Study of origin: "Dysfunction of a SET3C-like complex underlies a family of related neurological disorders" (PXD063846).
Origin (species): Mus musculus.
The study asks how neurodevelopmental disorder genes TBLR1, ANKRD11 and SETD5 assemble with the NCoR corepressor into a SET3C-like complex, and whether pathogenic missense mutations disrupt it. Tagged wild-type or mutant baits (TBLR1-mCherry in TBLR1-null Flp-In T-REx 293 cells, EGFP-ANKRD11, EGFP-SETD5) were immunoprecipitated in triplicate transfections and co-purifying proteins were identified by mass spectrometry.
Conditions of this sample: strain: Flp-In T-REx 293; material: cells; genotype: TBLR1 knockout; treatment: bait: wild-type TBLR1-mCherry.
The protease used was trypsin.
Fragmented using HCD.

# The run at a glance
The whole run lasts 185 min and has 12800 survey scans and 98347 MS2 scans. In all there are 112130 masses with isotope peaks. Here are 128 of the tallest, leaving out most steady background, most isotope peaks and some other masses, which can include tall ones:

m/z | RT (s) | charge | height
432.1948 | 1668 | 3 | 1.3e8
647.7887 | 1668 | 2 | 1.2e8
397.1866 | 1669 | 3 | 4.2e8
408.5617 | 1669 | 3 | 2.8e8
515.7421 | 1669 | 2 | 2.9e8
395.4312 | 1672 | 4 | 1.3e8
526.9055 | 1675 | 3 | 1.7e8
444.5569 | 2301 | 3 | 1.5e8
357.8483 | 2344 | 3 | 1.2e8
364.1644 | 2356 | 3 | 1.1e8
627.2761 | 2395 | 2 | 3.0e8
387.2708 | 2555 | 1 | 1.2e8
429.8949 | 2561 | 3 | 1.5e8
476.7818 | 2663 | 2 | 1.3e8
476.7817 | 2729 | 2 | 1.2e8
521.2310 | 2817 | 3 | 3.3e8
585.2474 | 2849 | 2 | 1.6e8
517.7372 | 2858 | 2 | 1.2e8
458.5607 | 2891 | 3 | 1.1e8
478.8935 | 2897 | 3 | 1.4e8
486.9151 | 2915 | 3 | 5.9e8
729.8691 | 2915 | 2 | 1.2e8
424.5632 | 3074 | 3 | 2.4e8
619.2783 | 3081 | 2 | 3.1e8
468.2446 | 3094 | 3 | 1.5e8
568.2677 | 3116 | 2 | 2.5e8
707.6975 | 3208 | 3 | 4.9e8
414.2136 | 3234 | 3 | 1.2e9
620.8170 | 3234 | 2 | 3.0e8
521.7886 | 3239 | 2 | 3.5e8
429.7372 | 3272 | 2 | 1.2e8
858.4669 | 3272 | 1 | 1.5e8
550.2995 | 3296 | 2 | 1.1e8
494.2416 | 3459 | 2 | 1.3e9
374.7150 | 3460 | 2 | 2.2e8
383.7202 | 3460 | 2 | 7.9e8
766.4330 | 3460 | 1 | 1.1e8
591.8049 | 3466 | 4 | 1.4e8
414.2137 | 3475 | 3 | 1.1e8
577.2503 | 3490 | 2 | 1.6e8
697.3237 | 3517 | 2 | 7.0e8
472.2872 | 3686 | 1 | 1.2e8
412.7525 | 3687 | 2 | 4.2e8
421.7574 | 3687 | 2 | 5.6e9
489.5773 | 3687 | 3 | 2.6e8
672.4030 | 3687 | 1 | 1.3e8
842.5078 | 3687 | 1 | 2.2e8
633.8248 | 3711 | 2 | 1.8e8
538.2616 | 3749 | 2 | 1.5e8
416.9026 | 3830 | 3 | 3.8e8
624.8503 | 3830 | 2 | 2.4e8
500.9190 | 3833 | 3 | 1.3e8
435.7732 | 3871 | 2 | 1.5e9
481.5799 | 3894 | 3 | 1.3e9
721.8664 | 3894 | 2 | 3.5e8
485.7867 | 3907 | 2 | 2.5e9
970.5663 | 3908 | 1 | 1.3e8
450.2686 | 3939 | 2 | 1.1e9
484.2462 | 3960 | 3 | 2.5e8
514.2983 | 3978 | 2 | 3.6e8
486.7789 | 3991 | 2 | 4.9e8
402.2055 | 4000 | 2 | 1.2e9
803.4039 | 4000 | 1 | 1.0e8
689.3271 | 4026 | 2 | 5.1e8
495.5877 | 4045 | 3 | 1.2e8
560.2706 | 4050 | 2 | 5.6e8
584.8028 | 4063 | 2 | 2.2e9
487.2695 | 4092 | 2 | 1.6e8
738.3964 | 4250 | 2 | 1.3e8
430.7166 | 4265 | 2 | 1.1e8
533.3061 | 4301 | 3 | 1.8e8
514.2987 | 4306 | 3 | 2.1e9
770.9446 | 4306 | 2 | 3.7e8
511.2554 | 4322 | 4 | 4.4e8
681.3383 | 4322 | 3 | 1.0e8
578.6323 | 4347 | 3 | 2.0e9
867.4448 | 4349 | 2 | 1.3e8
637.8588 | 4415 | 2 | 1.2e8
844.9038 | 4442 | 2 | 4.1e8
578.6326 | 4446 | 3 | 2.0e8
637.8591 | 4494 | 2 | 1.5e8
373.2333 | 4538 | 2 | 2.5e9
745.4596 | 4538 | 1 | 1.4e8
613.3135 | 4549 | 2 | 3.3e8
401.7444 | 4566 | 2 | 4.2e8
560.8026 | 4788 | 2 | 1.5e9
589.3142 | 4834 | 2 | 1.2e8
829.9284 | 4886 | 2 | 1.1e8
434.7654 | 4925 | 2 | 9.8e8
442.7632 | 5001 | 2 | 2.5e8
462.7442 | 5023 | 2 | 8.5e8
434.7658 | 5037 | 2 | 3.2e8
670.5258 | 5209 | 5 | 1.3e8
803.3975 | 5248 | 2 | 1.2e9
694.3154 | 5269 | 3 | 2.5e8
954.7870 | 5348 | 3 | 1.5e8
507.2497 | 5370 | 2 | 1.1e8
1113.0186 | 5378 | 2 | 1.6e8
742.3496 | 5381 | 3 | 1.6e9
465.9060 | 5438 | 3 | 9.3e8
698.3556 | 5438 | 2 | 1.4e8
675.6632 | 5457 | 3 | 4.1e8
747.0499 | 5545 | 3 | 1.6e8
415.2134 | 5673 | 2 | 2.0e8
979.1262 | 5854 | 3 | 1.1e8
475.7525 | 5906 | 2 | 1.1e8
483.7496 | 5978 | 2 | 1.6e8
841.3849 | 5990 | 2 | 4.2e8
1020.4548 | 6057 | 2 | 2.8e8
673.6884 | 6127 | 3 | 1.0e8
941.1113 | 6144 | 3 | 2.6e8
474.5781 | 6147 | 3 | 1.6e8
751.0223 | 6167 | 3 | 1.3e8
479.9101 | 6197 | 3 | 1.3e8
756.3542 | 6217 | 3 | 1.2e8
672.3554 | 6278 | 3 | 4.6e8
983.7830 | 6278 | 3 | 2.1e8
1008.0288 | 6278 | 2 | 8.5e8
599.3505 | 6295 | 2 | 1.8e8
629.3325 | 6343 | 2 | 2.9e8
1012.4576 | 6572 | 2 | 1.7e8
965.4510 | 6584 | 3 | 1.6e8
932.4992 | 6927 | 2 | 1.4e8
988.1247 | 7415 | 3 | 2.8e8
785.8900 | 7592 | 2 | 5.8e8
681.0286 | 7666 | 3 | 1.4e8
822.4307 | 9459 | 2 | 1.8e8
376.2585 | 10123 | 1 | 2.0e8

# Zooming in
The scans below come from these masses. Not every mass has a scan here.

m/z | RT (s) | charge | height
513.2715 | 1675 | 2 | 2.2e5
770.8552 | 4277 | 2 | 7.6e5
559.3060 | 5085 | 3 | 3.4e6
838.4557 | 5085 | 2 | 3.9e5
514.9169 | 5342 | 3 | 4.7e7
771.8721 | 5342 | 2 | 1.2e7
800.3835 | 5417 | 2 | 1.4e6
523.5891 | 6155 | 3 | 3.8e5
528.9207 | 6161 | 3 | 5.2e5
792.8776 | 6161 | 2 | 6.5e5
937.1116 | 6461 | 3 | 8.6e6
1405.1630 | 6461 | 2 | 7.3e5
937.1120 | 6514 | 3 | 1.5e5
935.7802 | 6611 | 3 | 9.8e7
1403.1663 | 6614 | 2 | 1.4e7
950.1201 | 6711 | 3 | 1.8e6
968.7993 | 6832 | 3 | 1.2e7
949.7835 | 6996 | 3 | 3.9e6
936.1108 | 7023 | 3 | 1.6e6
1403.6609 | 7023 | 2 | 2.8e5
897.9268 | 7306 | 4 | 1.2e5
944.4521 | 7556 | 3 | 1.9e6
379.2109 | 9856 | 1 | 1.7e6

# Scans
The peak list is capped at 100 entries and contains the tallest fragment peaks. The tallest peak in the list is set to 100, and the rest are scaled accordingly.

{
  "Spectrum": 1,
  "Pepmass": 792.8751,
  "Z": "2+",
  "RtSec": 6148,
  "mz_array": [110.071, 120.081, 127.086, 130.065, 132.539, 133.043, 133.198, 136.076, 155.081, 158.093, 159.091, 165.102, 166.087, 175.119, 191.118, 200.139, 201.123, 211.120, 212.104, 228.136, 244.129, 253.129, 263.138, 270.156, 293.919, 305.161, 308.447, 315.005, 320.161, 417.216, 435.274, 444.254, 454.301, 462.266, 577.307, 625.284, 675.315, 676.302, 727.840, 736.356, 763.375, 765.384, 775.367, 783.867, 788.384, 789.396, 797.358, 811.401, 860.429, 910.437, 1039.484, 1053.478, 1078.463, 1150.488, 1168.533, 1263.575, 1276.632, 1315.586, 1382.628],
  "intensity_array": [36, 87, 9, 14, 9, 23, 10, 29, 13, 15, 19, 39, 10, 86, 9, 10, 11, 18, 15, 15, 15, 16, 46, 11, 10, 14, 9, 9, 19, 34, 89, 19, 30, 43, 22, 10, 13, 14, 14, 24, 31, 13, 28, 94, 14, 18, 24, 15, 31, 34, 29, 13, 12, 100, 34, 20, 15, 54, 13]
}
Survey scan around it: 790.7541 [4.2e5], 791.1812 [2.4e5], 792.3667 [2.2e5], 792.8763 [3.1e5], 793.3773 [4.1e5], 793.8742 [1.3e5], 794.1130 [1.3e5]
Rank 1: [Acetyl]-ARFEELC[Carbamidomethyl]SDLFR
Probability correct: 85%
Annotation:
120.081  immonium F
133.043  immonium C(cam)
158.093  y1-NH3
175.119  y1
253.129  b2-NH3
270.156  b2
305.161  y2-NH3
435.274  y3
675.315  b5
727.840  y11-NH3++
736.356  y11++
783.867  precursor-H2O++
788.384  b6
797.358  y6
910.437  y7
1039.484  y8
1150.488  b9
1168.533  y9
1263.575  b10
1315.586  y10

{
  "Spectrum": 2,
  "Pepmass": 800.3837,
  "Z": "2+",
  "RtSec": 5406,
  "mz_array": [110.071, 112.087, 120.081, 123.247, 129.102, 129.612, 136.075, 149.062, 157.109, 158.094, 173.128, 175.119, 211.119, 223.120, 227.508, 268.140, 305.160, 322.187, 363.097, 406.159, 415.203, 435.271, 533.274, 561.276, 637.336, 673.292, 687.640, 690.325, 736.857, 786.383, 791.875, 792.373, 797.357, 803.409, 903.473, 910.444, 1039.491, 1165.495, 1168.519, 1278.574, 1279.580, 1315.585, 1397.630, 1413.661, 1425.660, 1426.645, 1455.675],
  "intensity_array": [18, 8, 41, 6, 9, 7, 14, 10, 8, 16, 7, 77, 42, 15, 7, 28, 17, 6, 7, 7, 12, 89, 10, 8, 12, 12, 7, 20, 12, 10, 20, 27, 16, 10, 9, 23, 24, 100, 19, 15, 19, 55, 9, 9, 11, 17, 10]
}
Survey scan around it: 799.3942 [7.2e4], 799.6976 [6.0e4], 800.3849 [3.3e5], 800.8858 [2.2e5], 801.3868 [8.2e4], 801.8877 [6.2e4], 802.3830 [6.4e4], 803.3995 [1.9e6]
Compared with scan 1, the neutral mass is about 15.02 Da heavier. Shared peaks include that scan's y1, y3, y6, y7, y8, y9 and y10. Moved by the same mass: scan 1's b5 to 690.325, b6 to 803.409, b9 to 1165.495, b10 to 1278.574.
Rank 1: [Carbamidomethyl]-ARFEELC[Carbamidomethyl]SDLFR
Probability correct: 75%
Annotation:
112.087  immonium R-NH3
120.081  immonium F
157.109  y1-H2O
158.094  y1-NH3
175.119  y1
268.140  b2-NH3
305.160  y2-NH3
322.187  y2
363.097  internal-C[Carbamidomethyl]SD
406.159  internal-FEE
415.203  b3-NH3
435.271  y3
533.274  y4-NH3
561.276  b4
637.336  y5
673.292  b5-NH3
690.325  b5
786.383  b6-NH3
791.875  precursor-NH3++
792.373  precursor-NH3++ isotope
797.357  y6
803.409  b6
910.444  y7
1039.491  y8
1165.495  b9
1168.519  y9
1278.574  b10
1279.580  b10 isotope
1315.585  y10
1425.660  b11

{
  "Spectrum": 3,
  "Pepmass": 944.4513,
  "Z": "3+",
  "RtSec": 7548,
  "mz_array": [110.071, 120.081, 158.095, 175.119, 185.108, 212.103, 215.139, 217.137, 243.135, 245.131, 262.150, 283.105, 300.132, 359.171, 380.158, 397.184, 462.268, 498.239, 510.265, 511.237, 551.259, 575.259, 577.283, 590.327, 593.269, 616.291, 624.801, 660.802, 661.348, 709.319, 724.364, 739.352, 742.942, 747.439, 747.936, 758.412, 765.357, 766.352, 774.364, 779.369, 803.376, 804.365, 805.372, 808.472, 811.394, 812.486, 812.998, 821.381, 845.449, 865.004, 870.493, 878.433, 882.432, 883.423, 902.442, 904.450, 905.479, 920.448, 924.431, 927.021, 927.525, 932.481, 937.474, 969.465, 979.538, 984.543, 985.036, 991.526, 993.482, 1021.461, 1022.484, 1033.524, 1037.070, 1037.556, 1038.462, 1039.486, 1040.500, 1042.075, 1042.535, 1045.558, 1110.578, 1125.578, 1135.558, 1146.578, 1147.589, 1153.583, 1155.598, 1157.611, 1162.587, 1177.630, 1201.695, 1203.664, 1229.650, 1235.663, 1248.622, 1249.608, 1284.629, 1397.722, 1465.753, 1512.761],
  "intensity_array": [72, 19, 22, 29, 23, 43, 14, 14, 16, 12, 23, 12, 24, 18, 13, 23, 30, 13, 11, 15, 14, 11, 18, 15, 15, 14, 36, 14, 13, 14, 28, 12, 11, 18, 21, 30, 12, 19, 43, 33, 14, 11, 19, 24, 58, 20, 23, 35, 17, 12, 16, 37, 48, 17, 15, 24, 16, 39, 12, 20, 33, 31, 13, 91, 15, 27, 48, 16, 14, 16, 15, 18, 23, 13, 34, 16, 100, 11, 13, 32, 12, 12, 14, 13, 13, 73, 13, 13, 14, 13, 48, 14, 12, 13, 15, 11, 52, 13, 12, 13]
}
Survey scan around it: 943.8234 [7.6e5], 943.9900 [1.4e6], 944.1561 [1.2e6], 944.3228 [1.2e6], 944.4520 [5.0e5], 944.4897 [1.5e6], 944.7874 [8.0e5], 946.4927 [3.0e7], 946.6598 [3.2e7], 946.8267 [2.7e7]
Rank 1: [Delta:H(2)C(2)]-WSPTGPGTNNPNANLMLASASFDSTVR
Probability correct: 85%
Annotation:
120.081  immonium F
158.095  y1-NH3
175.119  y1
185.108  a1
212.103  internal-GPG
300.132  b2
397.184  b3
462.268  y4
498.239  b4
510.265  internal-PNANL
709.319  b7
724.364  y6
811.394  y7
882.432  y8
924.431  b9
969.465  y9
1022.484  y10-H2O
1038.462  b10
1040.500  y10
1135.558  y11-H2O
1153.583  y11
1284.629  y12
1397.722  y13

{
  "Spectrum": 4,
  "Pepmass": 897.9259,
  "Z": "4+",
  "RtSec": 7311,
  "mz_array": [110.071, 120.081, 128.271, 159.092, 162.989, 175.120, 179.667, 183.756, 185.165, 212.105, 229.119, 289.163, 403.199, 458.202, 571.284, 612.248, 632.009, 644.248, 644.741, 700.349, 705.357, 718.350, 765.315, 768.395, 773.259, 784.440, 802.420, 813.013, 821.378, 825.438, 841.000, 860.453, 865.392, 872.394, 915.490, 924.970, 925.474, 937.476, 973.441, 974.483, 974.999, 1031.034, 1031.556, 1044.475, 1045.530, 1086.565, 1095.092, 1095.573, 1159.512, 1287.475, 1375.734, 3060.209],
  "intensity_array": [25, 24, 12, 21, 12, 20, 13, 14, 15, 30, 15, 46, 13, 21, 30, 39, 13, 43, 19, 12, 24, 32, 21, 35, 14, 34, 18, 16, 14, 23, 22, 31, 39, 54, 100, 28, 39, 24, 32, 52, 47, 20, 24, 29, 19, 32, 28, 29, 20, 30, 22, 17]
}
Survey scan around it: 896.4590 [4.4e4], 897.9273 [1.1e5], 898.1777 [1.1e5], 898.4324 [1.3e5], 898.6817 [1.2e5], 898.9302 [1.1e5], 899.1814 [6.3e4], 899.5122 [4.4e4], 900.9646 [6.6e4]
Rank 1: RGEDLFM[Oxidation]C[Carbamidomethyl]M[Oxidation]DIQLVEALC[Carbamidomethyl]GFQKPISTLDNR
Probability correct: 99%
Annotation:
120.081  immonium F
175.120  y1
229.119  internal-DL
289.163  y2
458.202  b4
571.284  b5
644.248  b10++
700.349  b6-H2O
705.357  y6
718.350  b6
768.395  y13++
860.453  y15++
865.392  b7
915.490  y8
924.970  y16++
925.474  y16++ isotope
1031.034  y18++
1086.565  y19-NH3++
1095.092  y19++
1287.475  b10
1375.734  y12

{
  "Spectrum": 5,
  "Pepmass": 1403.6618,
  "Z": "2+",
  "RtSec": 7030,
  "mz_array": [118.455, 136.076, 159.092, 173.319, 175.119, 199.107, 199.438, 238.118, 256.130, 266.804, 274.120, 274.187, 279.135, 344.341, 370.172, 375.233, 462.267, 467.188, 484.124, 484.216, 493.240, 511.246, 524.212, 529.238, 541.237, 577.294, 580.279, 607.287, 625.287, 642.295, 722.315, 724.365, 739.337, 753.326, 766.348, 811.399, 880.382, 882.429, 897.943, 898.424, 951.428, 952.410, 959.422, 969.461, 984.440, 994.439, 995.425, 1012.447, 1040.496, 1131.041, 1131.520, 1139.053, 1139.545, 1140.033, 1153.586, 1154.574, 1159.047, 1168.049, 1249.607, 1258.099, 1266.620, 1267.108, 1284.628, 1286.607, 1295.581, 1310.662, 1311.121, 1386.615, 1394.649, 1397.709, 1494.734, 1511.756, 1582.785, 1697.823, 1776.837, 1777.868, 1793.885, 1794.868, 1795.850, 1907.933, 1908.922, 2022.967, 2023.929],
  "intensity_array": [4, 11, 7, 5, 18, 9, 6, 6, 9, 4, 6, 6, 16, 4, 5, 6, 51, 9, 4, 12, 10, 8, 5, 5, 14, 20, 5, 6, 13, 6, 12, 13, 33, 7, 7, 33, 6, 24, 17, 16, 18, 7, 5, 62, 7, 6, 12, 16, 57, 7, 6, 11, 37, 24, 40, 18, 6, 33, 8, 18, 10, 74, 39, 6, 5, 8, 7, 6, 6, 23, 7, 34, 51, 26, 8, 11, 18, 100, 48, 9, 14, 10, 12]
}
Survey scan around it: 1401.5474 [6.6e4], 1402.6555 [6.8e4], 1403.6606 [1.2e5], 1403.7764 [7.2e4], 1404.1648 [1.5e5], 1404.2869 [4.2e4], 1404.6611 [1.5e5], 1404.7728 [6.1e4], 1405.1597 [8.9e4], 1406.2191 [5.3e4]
Compared with scan 3, this peptide measures about 25.02 Da lighter. The peaks in common include scan 3's y6, y7, y8, y9, y10, y11, y12 and y13.
Rank 1: WSPTGPGTNNPN[Deamidated]ANLMLASASFDSTVR
Probability correct: 98%
Annotation:
159.092  immonium W
175.119  y1
199.107  internal-PT
238.118  internal-PTG-H2O
256.130  internal-PTG
274.120  b2
274.187  y2
370.172  internal-PGTN
375.233  y3
462.267  y4
484.216  internal-PGTNN
529.238  b5
577.294  y5
642.295  internal-PN[Deamidated]ANLM
724.365  y6
766.348  b8-H2O
811.399  y7
880.382  b9-H2O
882.429  y8
897.943  y17++
969.461  y9
994.439  b10-H2O
995.425  b10-NH3
1012.447  b10
1040.496  y10
1131.041  y22-NH3++
1139.545  y22++
1153.586  y11
1159.047  y23-H2O++
1168.049  y23++
1258.099  y25-H2O++
1266.620  y12-H2O
1267.108  y25++
1284.628  y12
1295.581  b13
1394.649  precursor-H2O++
1397.709  y13
1494.734  y14-NH3
1511.756  y14
1582.785  y15
1697.823  y16
1776.837  y17-H2O
1777.868  y17-NH3
1794.868  y17
1908.922  y18
2022.967  y19

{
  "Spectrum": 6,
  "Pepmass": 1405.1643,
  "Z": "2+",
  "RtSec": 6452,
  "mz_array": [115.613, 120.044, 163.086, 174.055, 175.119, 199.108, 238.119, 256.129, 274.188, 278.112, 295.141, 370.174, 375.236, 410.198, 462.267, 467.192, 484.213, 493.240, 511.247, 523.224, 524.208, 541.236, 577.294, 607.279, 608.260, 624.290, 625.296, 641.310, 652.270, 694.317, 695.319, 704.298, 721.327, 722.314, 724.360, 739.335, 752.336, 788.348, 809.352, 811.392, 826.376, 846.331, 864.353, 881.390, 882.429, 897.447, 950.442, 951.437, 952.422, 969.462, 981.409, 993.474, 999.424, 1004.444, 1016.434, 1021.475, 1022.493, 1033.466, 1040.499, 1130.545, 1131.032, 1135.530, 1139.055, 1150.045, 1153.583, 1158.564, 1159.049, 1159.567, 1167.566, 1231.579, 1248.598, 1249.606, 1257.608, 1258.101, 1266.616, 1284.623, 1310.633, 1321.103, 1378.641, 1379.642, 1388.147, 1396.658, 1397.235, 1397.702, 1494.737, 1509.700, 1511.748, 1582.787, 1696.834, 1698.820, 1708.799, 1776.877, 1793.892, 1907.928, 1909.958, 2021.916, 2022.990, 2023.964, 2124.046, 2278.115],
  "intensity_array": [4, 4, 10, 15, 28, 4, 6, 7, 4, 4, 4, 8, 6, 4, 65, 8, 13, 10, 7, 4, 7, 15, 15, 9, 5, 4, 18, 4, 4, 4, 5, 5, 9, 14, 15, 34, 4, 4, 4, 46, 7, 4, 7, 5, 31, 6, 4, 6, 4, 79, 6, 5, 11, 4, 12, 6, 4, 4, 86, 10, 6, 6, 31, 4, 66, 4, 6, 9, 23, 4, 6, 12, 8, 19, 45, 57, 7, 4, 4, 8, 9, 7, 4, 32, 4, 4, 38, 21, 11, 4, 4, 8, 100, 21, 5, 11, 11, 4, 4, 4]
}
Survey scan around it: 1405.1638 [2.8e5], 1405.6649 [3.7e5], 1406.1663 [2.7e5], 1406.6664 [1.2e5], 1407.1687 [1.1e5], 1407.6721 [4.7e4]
Relative to scan 5, this peptide measures about 3.00 Da heavier. Shared peaks include scan 5's y8, y9, y10, y11, y12, y13, y14 and y15.
Rank 1: W[Trp->Kynurenin]SPTGPGTNNPNANLMLASASFDSTVR
Probability correct: 90%
Annotation:
163.086  a1
175.119  y1
199.108  internal-PT
238.119  internal-PTG-H2O
256.129  internal-PTG
274.188  y2
278.112  b2
370.174  internal-PGTN
375.236  y3
462.267  y4
484.213  internal-PGTNN
511.247  internal-PTGPGT
577.294  y5
641.310  internal-PNANLM
724.360  y6
788.348  b8
811.392  y7
882.429  y8
897.447  y17++
969.462  y9
999.424  b10-NH3
1016.434  b10
1022.493  y10-H2O
1040.499  y10
1130.545  y22-NH3++
1139.055  y22++
1153.583  y11
1158.564  y23-H2O++
1159.049  y23-NH3++
1167.566  y23++
1257.608  y25-H2O++
1258.101  y25-NH3++
1266.616  y25++
1284.623  y12
1396.658  precursor-NH3++
1397.702  y13
1494.737  y14-NH3
1511.748  y14
1582.787  y15
1696.834  y16
1776.877  y17-NH3
1793.892  y17
1907.928  y18

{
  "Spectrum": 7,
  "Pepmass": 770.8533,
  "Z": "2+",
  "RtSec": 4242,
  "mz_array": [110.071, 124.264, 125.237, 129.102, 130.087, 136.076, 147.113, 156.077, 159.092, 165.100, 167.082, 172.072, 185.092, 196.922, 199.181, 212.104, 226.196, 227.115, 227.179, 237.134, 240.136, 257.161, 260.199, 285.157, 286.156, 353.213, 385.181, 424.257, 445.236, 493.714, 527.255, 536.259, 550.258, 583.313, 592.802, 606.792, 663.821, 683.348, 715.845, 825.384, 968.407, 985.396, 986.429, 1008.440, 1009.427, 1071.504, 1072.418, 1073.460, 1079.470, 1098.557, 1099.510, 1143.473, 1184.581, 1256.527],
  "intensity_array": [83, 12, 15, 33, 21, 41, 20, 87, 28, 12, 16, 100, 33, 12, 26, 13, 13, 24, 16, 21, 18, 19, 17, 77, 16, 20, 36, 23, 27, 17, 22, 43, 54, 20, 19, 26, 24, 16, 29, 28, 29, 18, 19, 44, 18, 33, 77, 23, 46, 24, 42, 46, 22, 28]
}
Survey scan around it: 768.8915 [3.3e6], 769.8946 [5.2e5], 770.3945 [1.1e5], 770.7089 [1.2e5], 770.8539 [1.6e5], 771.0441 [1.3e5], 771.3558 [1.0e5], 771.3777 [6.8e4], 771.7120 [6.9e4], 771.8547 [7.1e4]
Rank 1: GNLLASC[Carbamidomethyl]SDDM[Oxidation]TLK
Probability correct: 99%
Annotation:
129.102  y1-H2O
130.087  y1-NH3
147.113  y1
172.072  b2
257.161  a3
260.199  y2
285.157  b3
985.396  y8
1072.418  y9
1079.470  y10-CH4SO
1143.473  y10
1256.527  y11

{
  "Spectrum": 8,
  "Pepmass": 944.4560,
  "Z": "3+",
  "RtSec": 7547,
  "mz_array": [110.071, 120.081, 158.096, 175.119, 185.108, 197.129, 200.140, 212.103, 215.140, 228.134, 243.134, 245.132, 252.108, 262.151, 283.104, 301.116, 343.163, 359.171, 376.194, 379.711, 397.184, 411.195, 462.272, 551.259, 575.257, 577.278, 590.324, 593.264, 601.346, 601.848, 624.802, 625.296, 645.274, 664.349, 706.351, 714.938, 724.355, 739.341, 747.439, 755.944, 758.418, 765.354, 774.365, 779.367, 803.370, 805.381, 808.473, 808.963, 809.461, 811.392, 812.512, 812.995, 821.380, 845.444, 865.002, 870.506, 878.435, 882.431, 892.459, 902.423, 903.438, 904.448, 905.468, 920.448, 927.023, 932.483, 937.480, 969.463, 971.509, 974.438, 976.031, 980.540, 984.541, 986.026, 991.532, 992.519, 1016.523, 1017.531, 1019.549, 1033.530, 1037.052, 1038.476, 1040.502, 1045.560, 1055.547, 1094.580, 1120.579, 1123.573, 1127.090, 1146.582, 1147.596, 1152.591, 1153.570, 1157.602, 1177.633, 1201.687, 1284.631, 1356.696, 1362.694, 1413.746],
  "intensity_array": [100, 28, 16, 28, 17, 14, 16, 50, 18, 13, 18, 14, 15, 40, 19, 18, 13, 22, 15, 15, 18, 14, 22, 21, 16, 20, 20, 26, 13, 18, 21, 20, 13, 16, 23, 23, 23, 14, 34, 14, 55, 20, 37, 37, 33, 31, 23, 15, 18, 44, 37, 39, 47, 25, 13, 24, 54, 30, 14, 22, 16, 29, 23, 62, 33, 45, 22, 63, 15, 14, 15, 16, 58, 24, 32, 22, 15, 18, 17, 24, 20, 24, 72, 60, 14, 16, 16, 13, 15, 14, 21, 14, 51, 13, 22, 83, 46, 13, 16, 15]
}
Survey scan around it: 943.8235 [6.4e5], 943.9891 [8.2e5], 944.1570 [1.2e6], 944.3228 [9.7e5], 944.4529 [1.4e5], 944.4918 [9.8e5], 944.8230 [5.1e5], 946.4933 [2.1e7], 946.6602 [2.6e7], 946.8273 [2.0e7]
Rank 1: [Delta:H(2)C(2)]-WSPTGPGTNNPNANLMLASASFDSTVR
Probability correct: 30%
Annotation:
120.081  immonium F
175.119  y1
185.108  a1
397.184  b3
462.272  y4
706.351  y6-H2O
724.355  y6
811.392  y7
882.431  y8
969.463  y9
1038.476  b10
1040.502  y10
1153.570  y11
1284.631  y12

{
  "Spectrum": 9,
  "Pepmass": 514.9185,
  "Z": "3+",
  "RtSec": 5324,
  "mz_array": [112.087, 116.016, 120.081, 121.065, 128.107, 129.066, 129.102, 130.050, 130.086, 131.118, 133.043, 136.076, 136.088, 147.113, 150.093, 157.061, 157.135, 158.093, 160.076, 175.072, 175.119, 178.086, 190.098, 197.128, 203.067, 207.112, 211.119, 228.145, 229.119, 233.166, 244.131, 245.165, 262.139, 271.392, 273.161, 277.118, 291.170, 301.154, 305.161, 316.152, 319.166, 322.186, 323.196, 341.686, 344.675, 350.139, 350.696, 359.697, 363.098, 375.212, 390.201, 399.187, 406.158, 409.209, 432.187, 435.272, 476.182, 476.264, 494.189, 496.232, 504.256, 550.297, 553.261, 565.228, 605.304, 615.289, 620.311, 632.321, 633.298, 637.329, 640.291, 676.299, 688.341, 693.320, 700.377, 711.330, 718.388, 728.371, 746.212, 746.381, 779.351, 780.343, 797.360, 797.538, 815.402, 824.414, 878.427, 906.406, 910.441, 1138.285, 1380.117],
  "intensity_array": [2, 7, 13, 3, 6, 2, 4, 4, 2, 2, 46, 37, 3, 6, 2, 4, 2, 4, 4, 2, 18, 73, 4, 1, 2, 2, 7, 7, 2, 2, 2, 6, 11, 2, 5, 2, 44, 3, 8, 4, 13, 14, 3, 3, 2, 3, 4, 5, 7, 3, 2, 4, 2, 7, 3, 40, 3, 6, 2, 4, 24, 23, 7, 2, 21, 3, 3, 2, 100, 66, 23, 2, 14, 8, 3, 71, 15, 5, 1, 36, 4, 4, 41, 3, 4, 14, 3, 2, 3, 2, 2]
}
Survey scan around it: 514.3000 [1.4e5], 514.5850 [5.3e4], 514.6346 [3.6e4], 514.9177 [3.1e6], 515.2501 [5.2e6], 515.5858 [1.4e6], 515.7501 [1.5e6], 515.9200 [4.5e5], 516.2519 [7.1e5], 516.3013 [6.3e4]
Against scan 1, this peptide measures about 42.00 Da lighter. Shared peaks include that scan's y1, y3, y6 and y7. Moved by the same mass: that scan's b5 to 633.298, b6 to 746.381.
Rank 1: ARFEELC[Carbamidomethyl]SDLFR
Probability correct: 99%
Annotation:
112.087  immonium R-NH3
120.081  immonium F
133.043  immonium C(cam)
158.093  y1-NH3
175.072  internal-SD-CO
175.119  y1
203.067  internal-SD
211.119  b2-NH3
228.145  b2
229.119  internal-DL
277.118  internal-FE
305.161  y2-NH3
316.152  internal-SDL
319.166  y5++
322.186  y2
363.098  internal-C[Carbamidomethyl]SD
375.212  b3
399.187  y6++
406.158  internal-FEE
435.272  y3
476.182  internal-LC[Carbamidomethyl]SD
476.264  a4
504.256  b4
550.297  y4
605.304  a5
615.289  b5-H2O
633.298  b5
637.329  y5
676.299  b11-NH3++
718.388  a6
728.371  b6-H2O
746.381  b6
779.351  y6-H2O
797.360  y6
906.406  b7
910.441  y7

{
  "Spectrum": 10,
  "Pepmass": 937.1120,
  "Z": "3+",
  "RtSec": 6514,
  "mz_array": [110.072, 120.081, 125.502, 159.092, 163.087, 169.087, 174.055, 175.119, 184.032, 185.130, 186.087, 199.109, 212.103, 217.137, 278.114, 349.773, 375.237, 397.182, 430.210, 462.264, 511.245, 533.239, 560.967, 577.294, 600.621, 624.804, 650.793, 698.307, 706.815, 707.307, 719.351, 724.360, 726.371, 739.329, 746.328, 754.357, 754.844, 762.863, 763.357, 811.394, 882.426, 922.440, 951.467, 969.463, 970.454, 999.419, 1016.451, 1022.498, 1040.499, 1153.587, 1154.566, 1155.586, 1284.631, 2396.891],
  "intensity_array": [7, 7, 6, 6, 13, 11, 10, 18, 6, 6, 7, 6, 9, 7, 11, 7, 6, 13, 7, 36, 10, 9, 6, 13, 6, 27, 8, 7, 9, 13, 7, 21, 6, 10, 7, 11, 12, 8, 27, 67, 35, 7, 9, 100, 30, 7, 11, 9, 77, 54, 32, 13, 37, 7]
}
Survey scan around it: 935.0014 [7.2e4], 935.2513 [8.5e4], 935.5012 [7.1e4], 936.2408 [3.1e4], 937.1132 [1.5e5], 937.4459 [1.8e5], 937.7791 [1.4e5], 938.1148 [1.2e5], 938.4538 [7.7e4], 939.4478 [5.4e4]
Same neutral mass as scan 6, in a different charge state. Shared peaks include scan 6's y5, y6, y7, y8, y9, y10, y11 and y12.
Rank 1: W[Trp->Kynurenin]SPTGPGTNNPNANLMLASASFDSTVR
Probability correct: 90%
Annotation:
120.081  immonium F
159.092  immonium W
163.087  a1
175.119  y1
185.130  internal-LA
186.087  internal-NA
199.109  internal-PT
212.103  internal-NP
278.114  b2
375.237  y3
397.182  internal-NPNA
430.210  internal-ANLM
462.264  y4
533.239  b5
577.294  y5
724.360  y6
811.394  y7
882.426  y8
951.467  y9-H2O
969.463  y9
999.419  b10-NH3
1016.451  b10
1022.498  y10-H2O
1040.499  y10
1153.587  y11
1284.631  y12

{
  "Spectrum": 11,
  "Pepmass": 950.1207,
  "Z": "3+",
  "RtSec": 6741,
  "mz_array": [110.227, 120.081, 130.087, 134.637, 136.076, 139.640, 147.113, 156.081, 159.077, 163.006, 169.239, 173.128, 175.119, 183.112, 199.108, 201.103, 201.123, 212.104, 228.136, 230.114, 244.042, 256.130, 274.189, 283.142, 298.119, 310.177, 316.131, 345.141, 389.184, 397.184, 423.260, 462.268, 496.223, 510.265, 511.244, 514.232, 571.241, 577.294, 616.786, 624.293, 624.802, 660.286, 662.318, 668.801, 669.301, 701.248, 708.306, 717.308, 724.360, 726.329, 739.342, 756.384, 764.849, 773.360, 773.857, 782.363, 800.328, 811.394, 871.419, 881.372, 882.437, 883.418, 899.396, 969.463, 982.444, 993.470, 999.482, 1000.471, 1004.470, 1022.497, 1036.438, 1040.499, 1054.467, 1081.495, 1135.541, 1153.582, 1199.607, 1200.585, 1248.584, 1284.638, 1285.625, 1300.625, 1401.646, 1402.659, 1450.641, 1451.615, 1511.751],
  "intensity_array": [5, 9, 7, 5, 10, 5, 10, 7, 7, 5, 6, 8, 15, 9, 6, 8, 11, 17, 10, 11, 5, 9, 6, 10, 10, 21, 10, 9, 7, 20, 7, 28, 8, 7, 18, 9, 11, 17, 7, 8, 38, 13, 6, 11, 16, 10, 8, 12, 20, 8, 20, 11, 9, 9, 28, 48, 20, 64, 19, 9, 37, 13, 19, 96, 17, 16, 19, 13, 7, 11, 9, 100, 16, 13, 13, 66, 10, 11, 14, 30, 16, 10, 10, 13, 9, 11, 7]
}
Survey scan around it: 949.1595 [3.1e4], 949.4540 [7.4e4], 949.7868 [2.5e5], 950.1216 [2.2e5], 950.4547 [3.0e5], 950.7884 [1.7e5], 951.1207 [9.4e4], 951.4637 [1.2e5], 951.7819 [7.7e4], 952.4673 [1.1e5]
Relative to scan 3, the neutral mass is about 17.01 Da heavier. Shared peaks include scan 3's y4, y6, y7, y8, y9, y10, y11 and y12. Moved by the same mass: that scan's b7 to 726.329.
Rank 1: [Carbamyl]-WSPTGPGTNNPNANLMLASASFDSTVR
Probability correct: 70%
Annotation:
120.081  immonium F
159.077  internal-TG
173.128  internal-TV-CO
175.119  y1
183.112  internal-TV-H2O
199.108  internal-PT
201.123  internal-TV
212.104  internal-NP
228.136  internal-NL
230.114  internal-ASA
256.130  internal-PTG
274.189  y2
283.142  internal-PNA
397.184  internal-NPNA
462.268  y4
510.265  internal-PNANL
577.294  y5
669.301  b6
708.306  b7-H2O
724.360  y6
726.329  b7
756.384  y14++
811.394  y7
882.437  y8
969.463  y9
1022.497  y10-H2O
1040.499  y10
1153.582  y11
1284.638  y12
1451.615  b14
1511.751  y14

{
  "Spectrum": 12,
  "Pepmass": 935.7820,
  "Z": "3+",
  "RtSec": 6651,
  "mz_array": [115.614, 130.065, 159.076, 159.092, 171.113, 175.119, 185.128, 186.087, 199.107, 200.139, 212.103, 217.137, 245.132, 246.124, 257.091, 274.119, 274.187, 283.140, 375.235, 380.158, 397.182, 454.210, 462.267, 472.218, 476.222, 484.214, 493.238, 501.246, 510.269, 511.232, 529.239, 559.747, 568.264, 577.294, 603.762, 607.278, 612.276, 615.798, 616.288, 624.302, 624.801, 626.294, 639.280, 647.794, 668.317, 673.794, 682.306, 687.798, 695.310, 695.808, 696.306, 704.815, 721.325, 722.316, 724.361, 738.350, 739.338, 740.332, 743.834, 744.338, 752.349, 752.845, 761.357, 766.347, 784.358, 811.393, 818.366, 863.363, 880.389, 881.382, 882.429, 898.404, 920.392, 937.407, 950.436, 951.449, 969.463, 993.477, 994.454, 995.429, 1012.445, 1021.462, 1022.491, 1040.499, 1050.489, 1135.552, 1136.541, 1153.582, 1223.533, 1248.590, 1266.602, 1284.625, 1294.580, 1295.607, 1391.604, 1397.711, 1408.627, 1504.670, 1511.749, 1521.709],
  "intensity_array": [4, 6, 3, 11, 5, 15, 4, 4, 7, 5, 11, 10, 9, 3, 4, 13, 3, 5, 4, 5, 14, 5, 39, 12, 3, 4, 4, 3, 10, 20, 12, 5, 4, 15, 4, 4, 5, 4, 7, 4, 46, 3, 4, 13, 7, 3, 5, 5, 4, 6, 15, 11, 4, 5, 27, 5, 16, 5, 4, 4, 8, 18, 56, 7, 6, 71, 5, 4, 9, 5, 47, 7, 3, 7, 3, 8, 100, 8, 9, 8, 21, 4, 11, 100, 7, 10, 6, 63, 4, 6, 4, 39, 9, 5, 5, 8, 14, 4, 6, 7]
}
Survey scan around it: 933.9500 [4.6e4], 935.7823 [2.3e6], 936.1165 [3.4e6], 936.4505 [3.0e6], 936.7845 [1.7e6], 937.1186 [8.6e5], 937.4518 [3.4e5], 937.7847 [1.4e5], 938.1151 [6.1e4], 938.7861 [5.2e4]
Against scan 5, this peptide measures about 0.98 Da lighter. Shared peaks include that scan's y7, y8, y9, y10, y11, y12, y13 and y14. Shifted by that mass, divided by the ion's charge: scan 5's b13 to 1294.580, y25++ to 1266.602.
Rank 1: WSPTGPGTNNPNANLMLASASFDSTVR
Probability correct: 99%
Annotation:
159.076  internal-TG
159.092  immonium W
171.113  internal-PT-CO
175.119  y1
185.128  internal-LA
186.087  internal-NA
199.107  internal-PT
212.103  internal-NP
217.137  internal-LM-CO
245.132  internal-LM
246.124  a2
274.119  b2
274.187  y2
283.140  internal-PNA
375.235  y3
397.182  internal-NPNA
454.210  b4-H2O
462.267  y4
472.218  b4
484.214  internal-PGTNN
501.246  a5
510.269  internal-PNANL
511.232  b5-H2O
529.239  b5
577.294  y5
626.294  b6
724.361  y6
766.347  b8-H2O
784.358  b8
811.393  y7
880.389  b9-H2O
881.382  b9-NH3
882.429  y8
898.404  b9
951.449  y9-H2O
969.463  y9
995.429  b10-NH3
1012.445  b10
1022.491  y10-H2O
1040.499  y10
1153.582  y11
1223.533  b12
1266.602  y25++
1284.625  y12
1294.580  b13
1391.604  b14-NH3
1397.711  y13
1408.627  b14
1504.670  b15-NH3
1511.749  y14
1521.709  b15

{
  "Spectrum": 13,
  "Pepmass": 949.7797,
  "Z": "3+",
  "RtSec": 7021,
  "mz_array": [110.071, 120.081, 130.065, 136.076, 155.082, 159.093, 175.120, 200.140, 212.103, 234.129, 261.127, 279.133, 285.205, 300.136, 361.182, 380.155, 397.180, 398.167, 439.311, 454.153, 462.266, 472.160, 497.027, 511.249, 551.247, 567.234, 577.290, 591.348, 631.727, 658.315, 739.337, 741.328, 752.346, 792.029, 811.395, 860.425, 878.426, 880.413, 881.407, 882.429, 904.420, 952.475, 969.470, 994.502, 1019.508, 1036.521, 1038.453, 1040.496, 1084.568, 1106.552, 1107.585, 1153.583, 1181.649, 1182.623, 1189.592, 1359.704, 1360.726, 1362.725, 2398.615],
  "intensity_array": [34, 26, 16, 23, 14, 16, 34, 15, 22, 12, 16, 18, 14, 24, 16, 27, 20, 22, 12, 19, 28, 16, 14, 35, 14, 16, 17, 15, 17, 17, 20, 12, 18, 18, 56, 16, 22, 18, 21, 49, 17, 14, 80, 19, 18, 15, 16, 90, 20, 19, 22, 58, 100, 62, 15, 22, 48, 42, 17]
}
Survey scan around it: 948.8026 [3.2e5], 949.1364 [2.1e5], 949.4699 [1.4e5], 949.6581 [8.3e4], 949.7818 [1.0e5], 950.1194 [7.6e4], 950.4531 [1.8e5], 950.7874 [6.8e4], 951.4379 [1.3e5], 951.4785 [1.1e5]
Rank 1: [Delta:H(2)C(2)]-WSPTGPGTNNPNANLM[Oxidation]LASASFDSTVR
Probability correct: 35%
Annotation:
120.081  immonium F
159.093  immonium W
175.120  y1
212.103  internal-GPG
300.136  b2
397.180  b3
462.266  y4
511.249  internal-PTGPGT
577.290  y5
811.395  y7
882.429  y8
969.470  y9
1038.453  b10
1040.496  y10
1153.583  y11

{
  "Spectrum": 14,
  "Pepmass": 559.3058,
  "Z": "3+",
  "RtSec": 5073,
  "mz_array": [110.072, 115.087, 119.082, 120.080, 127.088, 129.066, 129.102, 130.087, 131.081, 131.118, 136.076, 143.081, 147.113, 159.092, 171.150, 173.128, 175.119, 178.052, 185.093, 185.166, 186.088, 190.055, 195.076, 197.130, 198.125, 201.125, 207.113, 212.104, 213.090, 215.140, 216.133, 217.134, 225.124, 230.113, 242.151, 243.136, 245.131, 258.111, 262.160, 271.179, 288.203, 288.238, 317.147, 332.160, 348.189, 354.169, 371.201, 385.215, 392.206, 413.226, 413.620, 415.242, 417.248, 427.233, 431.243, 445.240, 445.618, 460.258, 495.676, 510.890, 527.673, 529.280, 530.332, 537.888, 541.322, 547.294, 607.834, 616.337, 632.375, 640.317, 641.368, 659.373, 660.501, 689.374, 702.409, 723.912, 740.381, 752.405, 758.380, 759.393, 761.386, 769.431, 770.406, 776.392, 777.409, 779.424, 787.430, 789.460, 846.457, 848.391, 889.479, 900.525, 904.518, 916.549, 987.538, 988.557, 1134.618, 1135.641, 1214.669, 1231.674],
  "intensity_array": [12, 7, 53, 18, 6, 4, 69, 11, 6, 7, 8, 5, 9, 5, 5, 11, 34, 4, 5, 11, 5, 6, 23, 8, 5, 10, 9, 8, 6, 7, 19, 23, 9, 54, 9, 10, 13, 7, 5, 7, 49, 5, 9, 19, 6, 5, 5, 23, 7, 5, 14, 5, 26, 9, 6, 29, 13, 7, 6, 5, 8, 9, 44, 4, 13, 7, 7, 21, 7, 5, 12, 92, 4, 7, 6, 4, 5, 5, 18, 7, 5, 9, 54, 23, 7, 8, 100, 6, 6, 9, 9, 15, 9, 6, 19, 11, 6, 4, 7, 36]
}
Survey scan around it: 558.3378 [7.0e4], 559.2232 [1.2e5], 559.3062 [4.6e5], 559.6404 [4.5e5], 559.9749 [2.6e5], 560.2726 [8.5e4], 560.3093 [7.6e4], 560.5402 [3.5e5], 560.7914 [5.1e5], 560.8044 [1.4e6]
Rank 1: TQSKPFSIQELELR
Probability correct: 99%
Annotation:
120.080  immonium F
173.128  internal-SI-CO
175.119  y1
198.125  internal-SK-H2O
201.125  internal-SI
212.104  b2-H2O
213.090  b2-NH3
215.140  internal-EL-CO
216.133  internal-SK
217.134  internal-PF-CO
225.124  internal-EL-H2O
230.113  b2
242.151  internal-IQ
243.136  internal-EL
245.131  internal-PF
258.111  internal-QE
271.179  y2-NH3
288.203  y2
317.147  b3
332.160  internal-PFS
385.215  y6-H2O++
417.248  y3
427.233  b4-H2O
445.240  b4
460.258  internal-SKPF
530.332  y4
607.834  y10-NH3++
616.337  y10++
641.368  y5-H2O
659.373  y5
689.374  b6
723.912  y12++
758.380  b7-H2O
769.431  y6-H2O
770.406  y6-NH3
776.392  b7
779.424  y13-NH3++
787.430  y6
889.479  b8
900.525  y7
987.538  y8
1134.618  y9
1231.674  y10

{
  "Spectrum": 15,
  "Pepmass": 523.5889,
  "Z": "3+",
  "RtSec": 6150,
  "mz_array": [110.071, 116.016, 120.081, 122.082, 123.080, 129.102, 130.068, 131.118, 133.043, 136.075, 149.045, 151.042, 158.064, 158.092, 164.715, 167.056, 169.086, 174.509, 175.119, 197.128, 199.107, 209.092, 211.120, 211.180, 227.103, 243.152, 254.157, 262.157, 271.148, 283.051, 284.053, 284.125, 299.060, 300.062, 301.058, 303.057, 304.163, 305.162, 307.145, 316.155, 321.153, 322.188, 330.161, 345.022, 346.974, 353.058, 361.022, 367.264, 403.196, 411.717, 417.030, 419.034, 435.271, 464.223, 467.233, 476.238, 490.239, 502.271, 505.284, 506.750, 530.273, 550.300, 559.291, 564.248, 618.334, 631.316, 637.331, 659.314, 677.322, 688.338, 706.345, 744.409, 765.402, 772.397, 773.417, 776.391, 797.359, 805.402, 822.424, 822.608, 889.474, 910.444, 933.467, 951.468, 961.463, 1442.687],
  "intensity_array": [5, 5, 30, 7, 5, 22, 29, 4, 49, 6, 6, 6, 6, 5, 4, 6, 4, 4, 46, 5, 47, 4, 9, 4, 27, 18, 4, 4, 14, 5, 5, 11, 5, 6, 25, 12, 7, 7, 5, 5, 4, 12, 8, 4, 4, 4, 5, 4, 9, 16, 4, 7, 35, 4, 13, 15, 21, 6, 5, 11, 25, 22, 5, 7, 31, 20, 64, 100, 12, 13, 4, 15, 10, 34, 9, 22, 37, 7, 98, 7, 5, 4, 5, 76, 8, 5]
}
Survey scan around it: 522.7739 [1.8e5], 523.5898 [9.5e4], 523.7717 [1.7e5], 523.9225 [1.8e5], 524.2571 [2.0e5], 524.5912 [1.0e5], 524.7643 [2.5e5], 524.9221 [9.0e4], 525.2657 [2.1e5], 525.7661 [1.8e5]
Compared with scan 9, the neutral mass is about 26.01 Da heavier. The peaks in common include that scan's y1, y2, y3, y4, y5, y6 and y7. Moved by the same mass: that scan's b4 to 530.273, b5 to 659.314, b6 to 772.397.
Rank 1: [Delta:H(2)C(2)]-ARFEELC[Carbamidomethyl]SDLFR
Probability correct: 55%
Annotation:
120.081  immonium F
133.043  immonium C(cam)
158.092  y1-NH3
175.119  y1
305.162  y2-NH3
321.153  b5-H2O++
322.188  y2
330.161  b5++
435.271  y3
530.273  b4
550.300  y4
631.316  a5
637.331  y5
659.314  b5
772.397  b6
797.359  y6
910.444  y7

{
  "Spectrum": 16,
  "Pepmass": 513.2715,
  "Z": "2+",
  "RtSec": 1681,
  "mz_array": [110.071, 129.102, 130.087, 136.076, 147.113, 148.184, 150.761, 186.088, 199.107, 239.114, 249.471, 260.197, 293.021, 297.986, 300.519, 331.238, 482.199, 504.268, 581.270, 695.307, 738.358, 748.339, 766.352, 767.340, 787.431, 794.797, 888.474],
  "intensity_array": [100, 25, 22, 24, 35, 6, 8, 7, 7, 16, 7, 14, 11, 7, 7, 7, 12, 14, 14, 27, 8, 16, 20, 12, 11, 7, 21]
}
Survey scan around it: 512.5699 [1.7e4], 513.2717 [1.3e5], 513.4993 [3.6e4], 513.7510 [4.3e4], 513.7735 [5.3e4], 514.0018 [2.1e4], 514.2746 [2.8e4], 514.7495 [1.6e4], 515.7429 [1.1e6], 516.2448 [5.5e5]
Rank 1: HTNEVNAIK
Probability correct: 99%
Annotation:
110.071  immonium H
129.102  y1-H2O
130.087  y1-NH3
147.113  y1
186.088  internal-NA
239.114  b2
260.197  y2
331.238  y3
482.199  b4
504.268  precursor-H2O++
581.270  b5
695.307  b6
738.358  a7
748.339  b7-H2O
766.352  b7
787.431  y7
888.474  y8

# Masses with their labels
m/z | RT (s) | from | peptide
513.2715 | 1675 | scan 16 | HTNEVNAIK
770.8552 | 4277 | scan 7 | GNLLASC[Carbamidomethyl]SDDM[Oxidation]TLK
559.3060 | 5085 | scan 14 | TQSKPFSIQELELR
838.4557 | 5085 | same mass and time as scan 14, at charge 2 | TQSKPFSIQELELR
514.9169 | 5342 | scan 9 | ARFEELC[Carbamidomethyl]SDLFR
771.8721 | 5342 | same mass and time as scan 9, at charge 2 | ARFEELC[Carbamidomethyl]SDLFR
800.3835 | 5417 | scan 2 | [Carbamidomethyl]-ARFEELC[Carbamidomethyl]SDLFR (uncertain)
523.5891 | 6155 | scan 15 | [Delta:H(2)C(2)]-ARFEELC[Carbamidomethyl]SDLFR (uncertain)
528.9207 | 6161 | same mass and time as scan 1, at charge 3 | [Acetyl]-ARFEELC[Carbamidomethyl]SDLFR
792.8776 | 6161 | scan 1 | [Acetyl]-ARFEELC[Carbamidomethyl]SDLFR
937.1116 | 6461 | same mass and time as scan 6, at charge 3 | W[Trp->Kynurenin]SPTGPGTNNPNANLMLASASFDSTVR
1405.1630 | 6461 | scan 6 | W[Trp->Kynurenin]SPTGPGTNNPNANLMLASASFDSTVR
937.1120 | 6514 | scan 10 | W[Trp->Kynurenin]SPTGPGTNNPNANLMLASASFDSTVR
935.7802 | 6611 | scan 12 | WSPTGPGTNNPNANLMLASASFDSTVR
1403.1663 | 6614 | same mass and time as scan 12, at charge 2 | WSPTGPGTNNPNANLMLASASFDSTVR
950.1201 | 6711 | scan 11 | [Carbamyl]-WSPTGPGTNNPNANLMLASASFDSTVR (uncertain)
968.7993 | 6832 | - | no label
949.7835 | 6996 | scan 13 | [Delta:H(2)C(2)]-WSPTGPGTNNPNANLM[Oxidation]LASASFDSTVR (only a guess)
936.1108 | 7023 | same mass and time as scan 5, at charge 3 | WSPTGPGTNNPN[Deamidated]ANLMLASASFDSTVR
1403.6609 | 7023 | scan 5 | WSPTGPGTNNPN[Deamidated]ANLMLASASFDSTVR
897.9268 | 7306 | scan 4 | RGEDLFM[Oxidation]C[Carbamidomethyl]M[Oxidation]DIQLVEALC[Carbamidomethyl]GFQKPISTLDNR
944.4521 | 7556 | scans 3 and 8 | [Delta:H(2)C(2)]-WSPTGPGTNNPNANLMLASASFDSTVR
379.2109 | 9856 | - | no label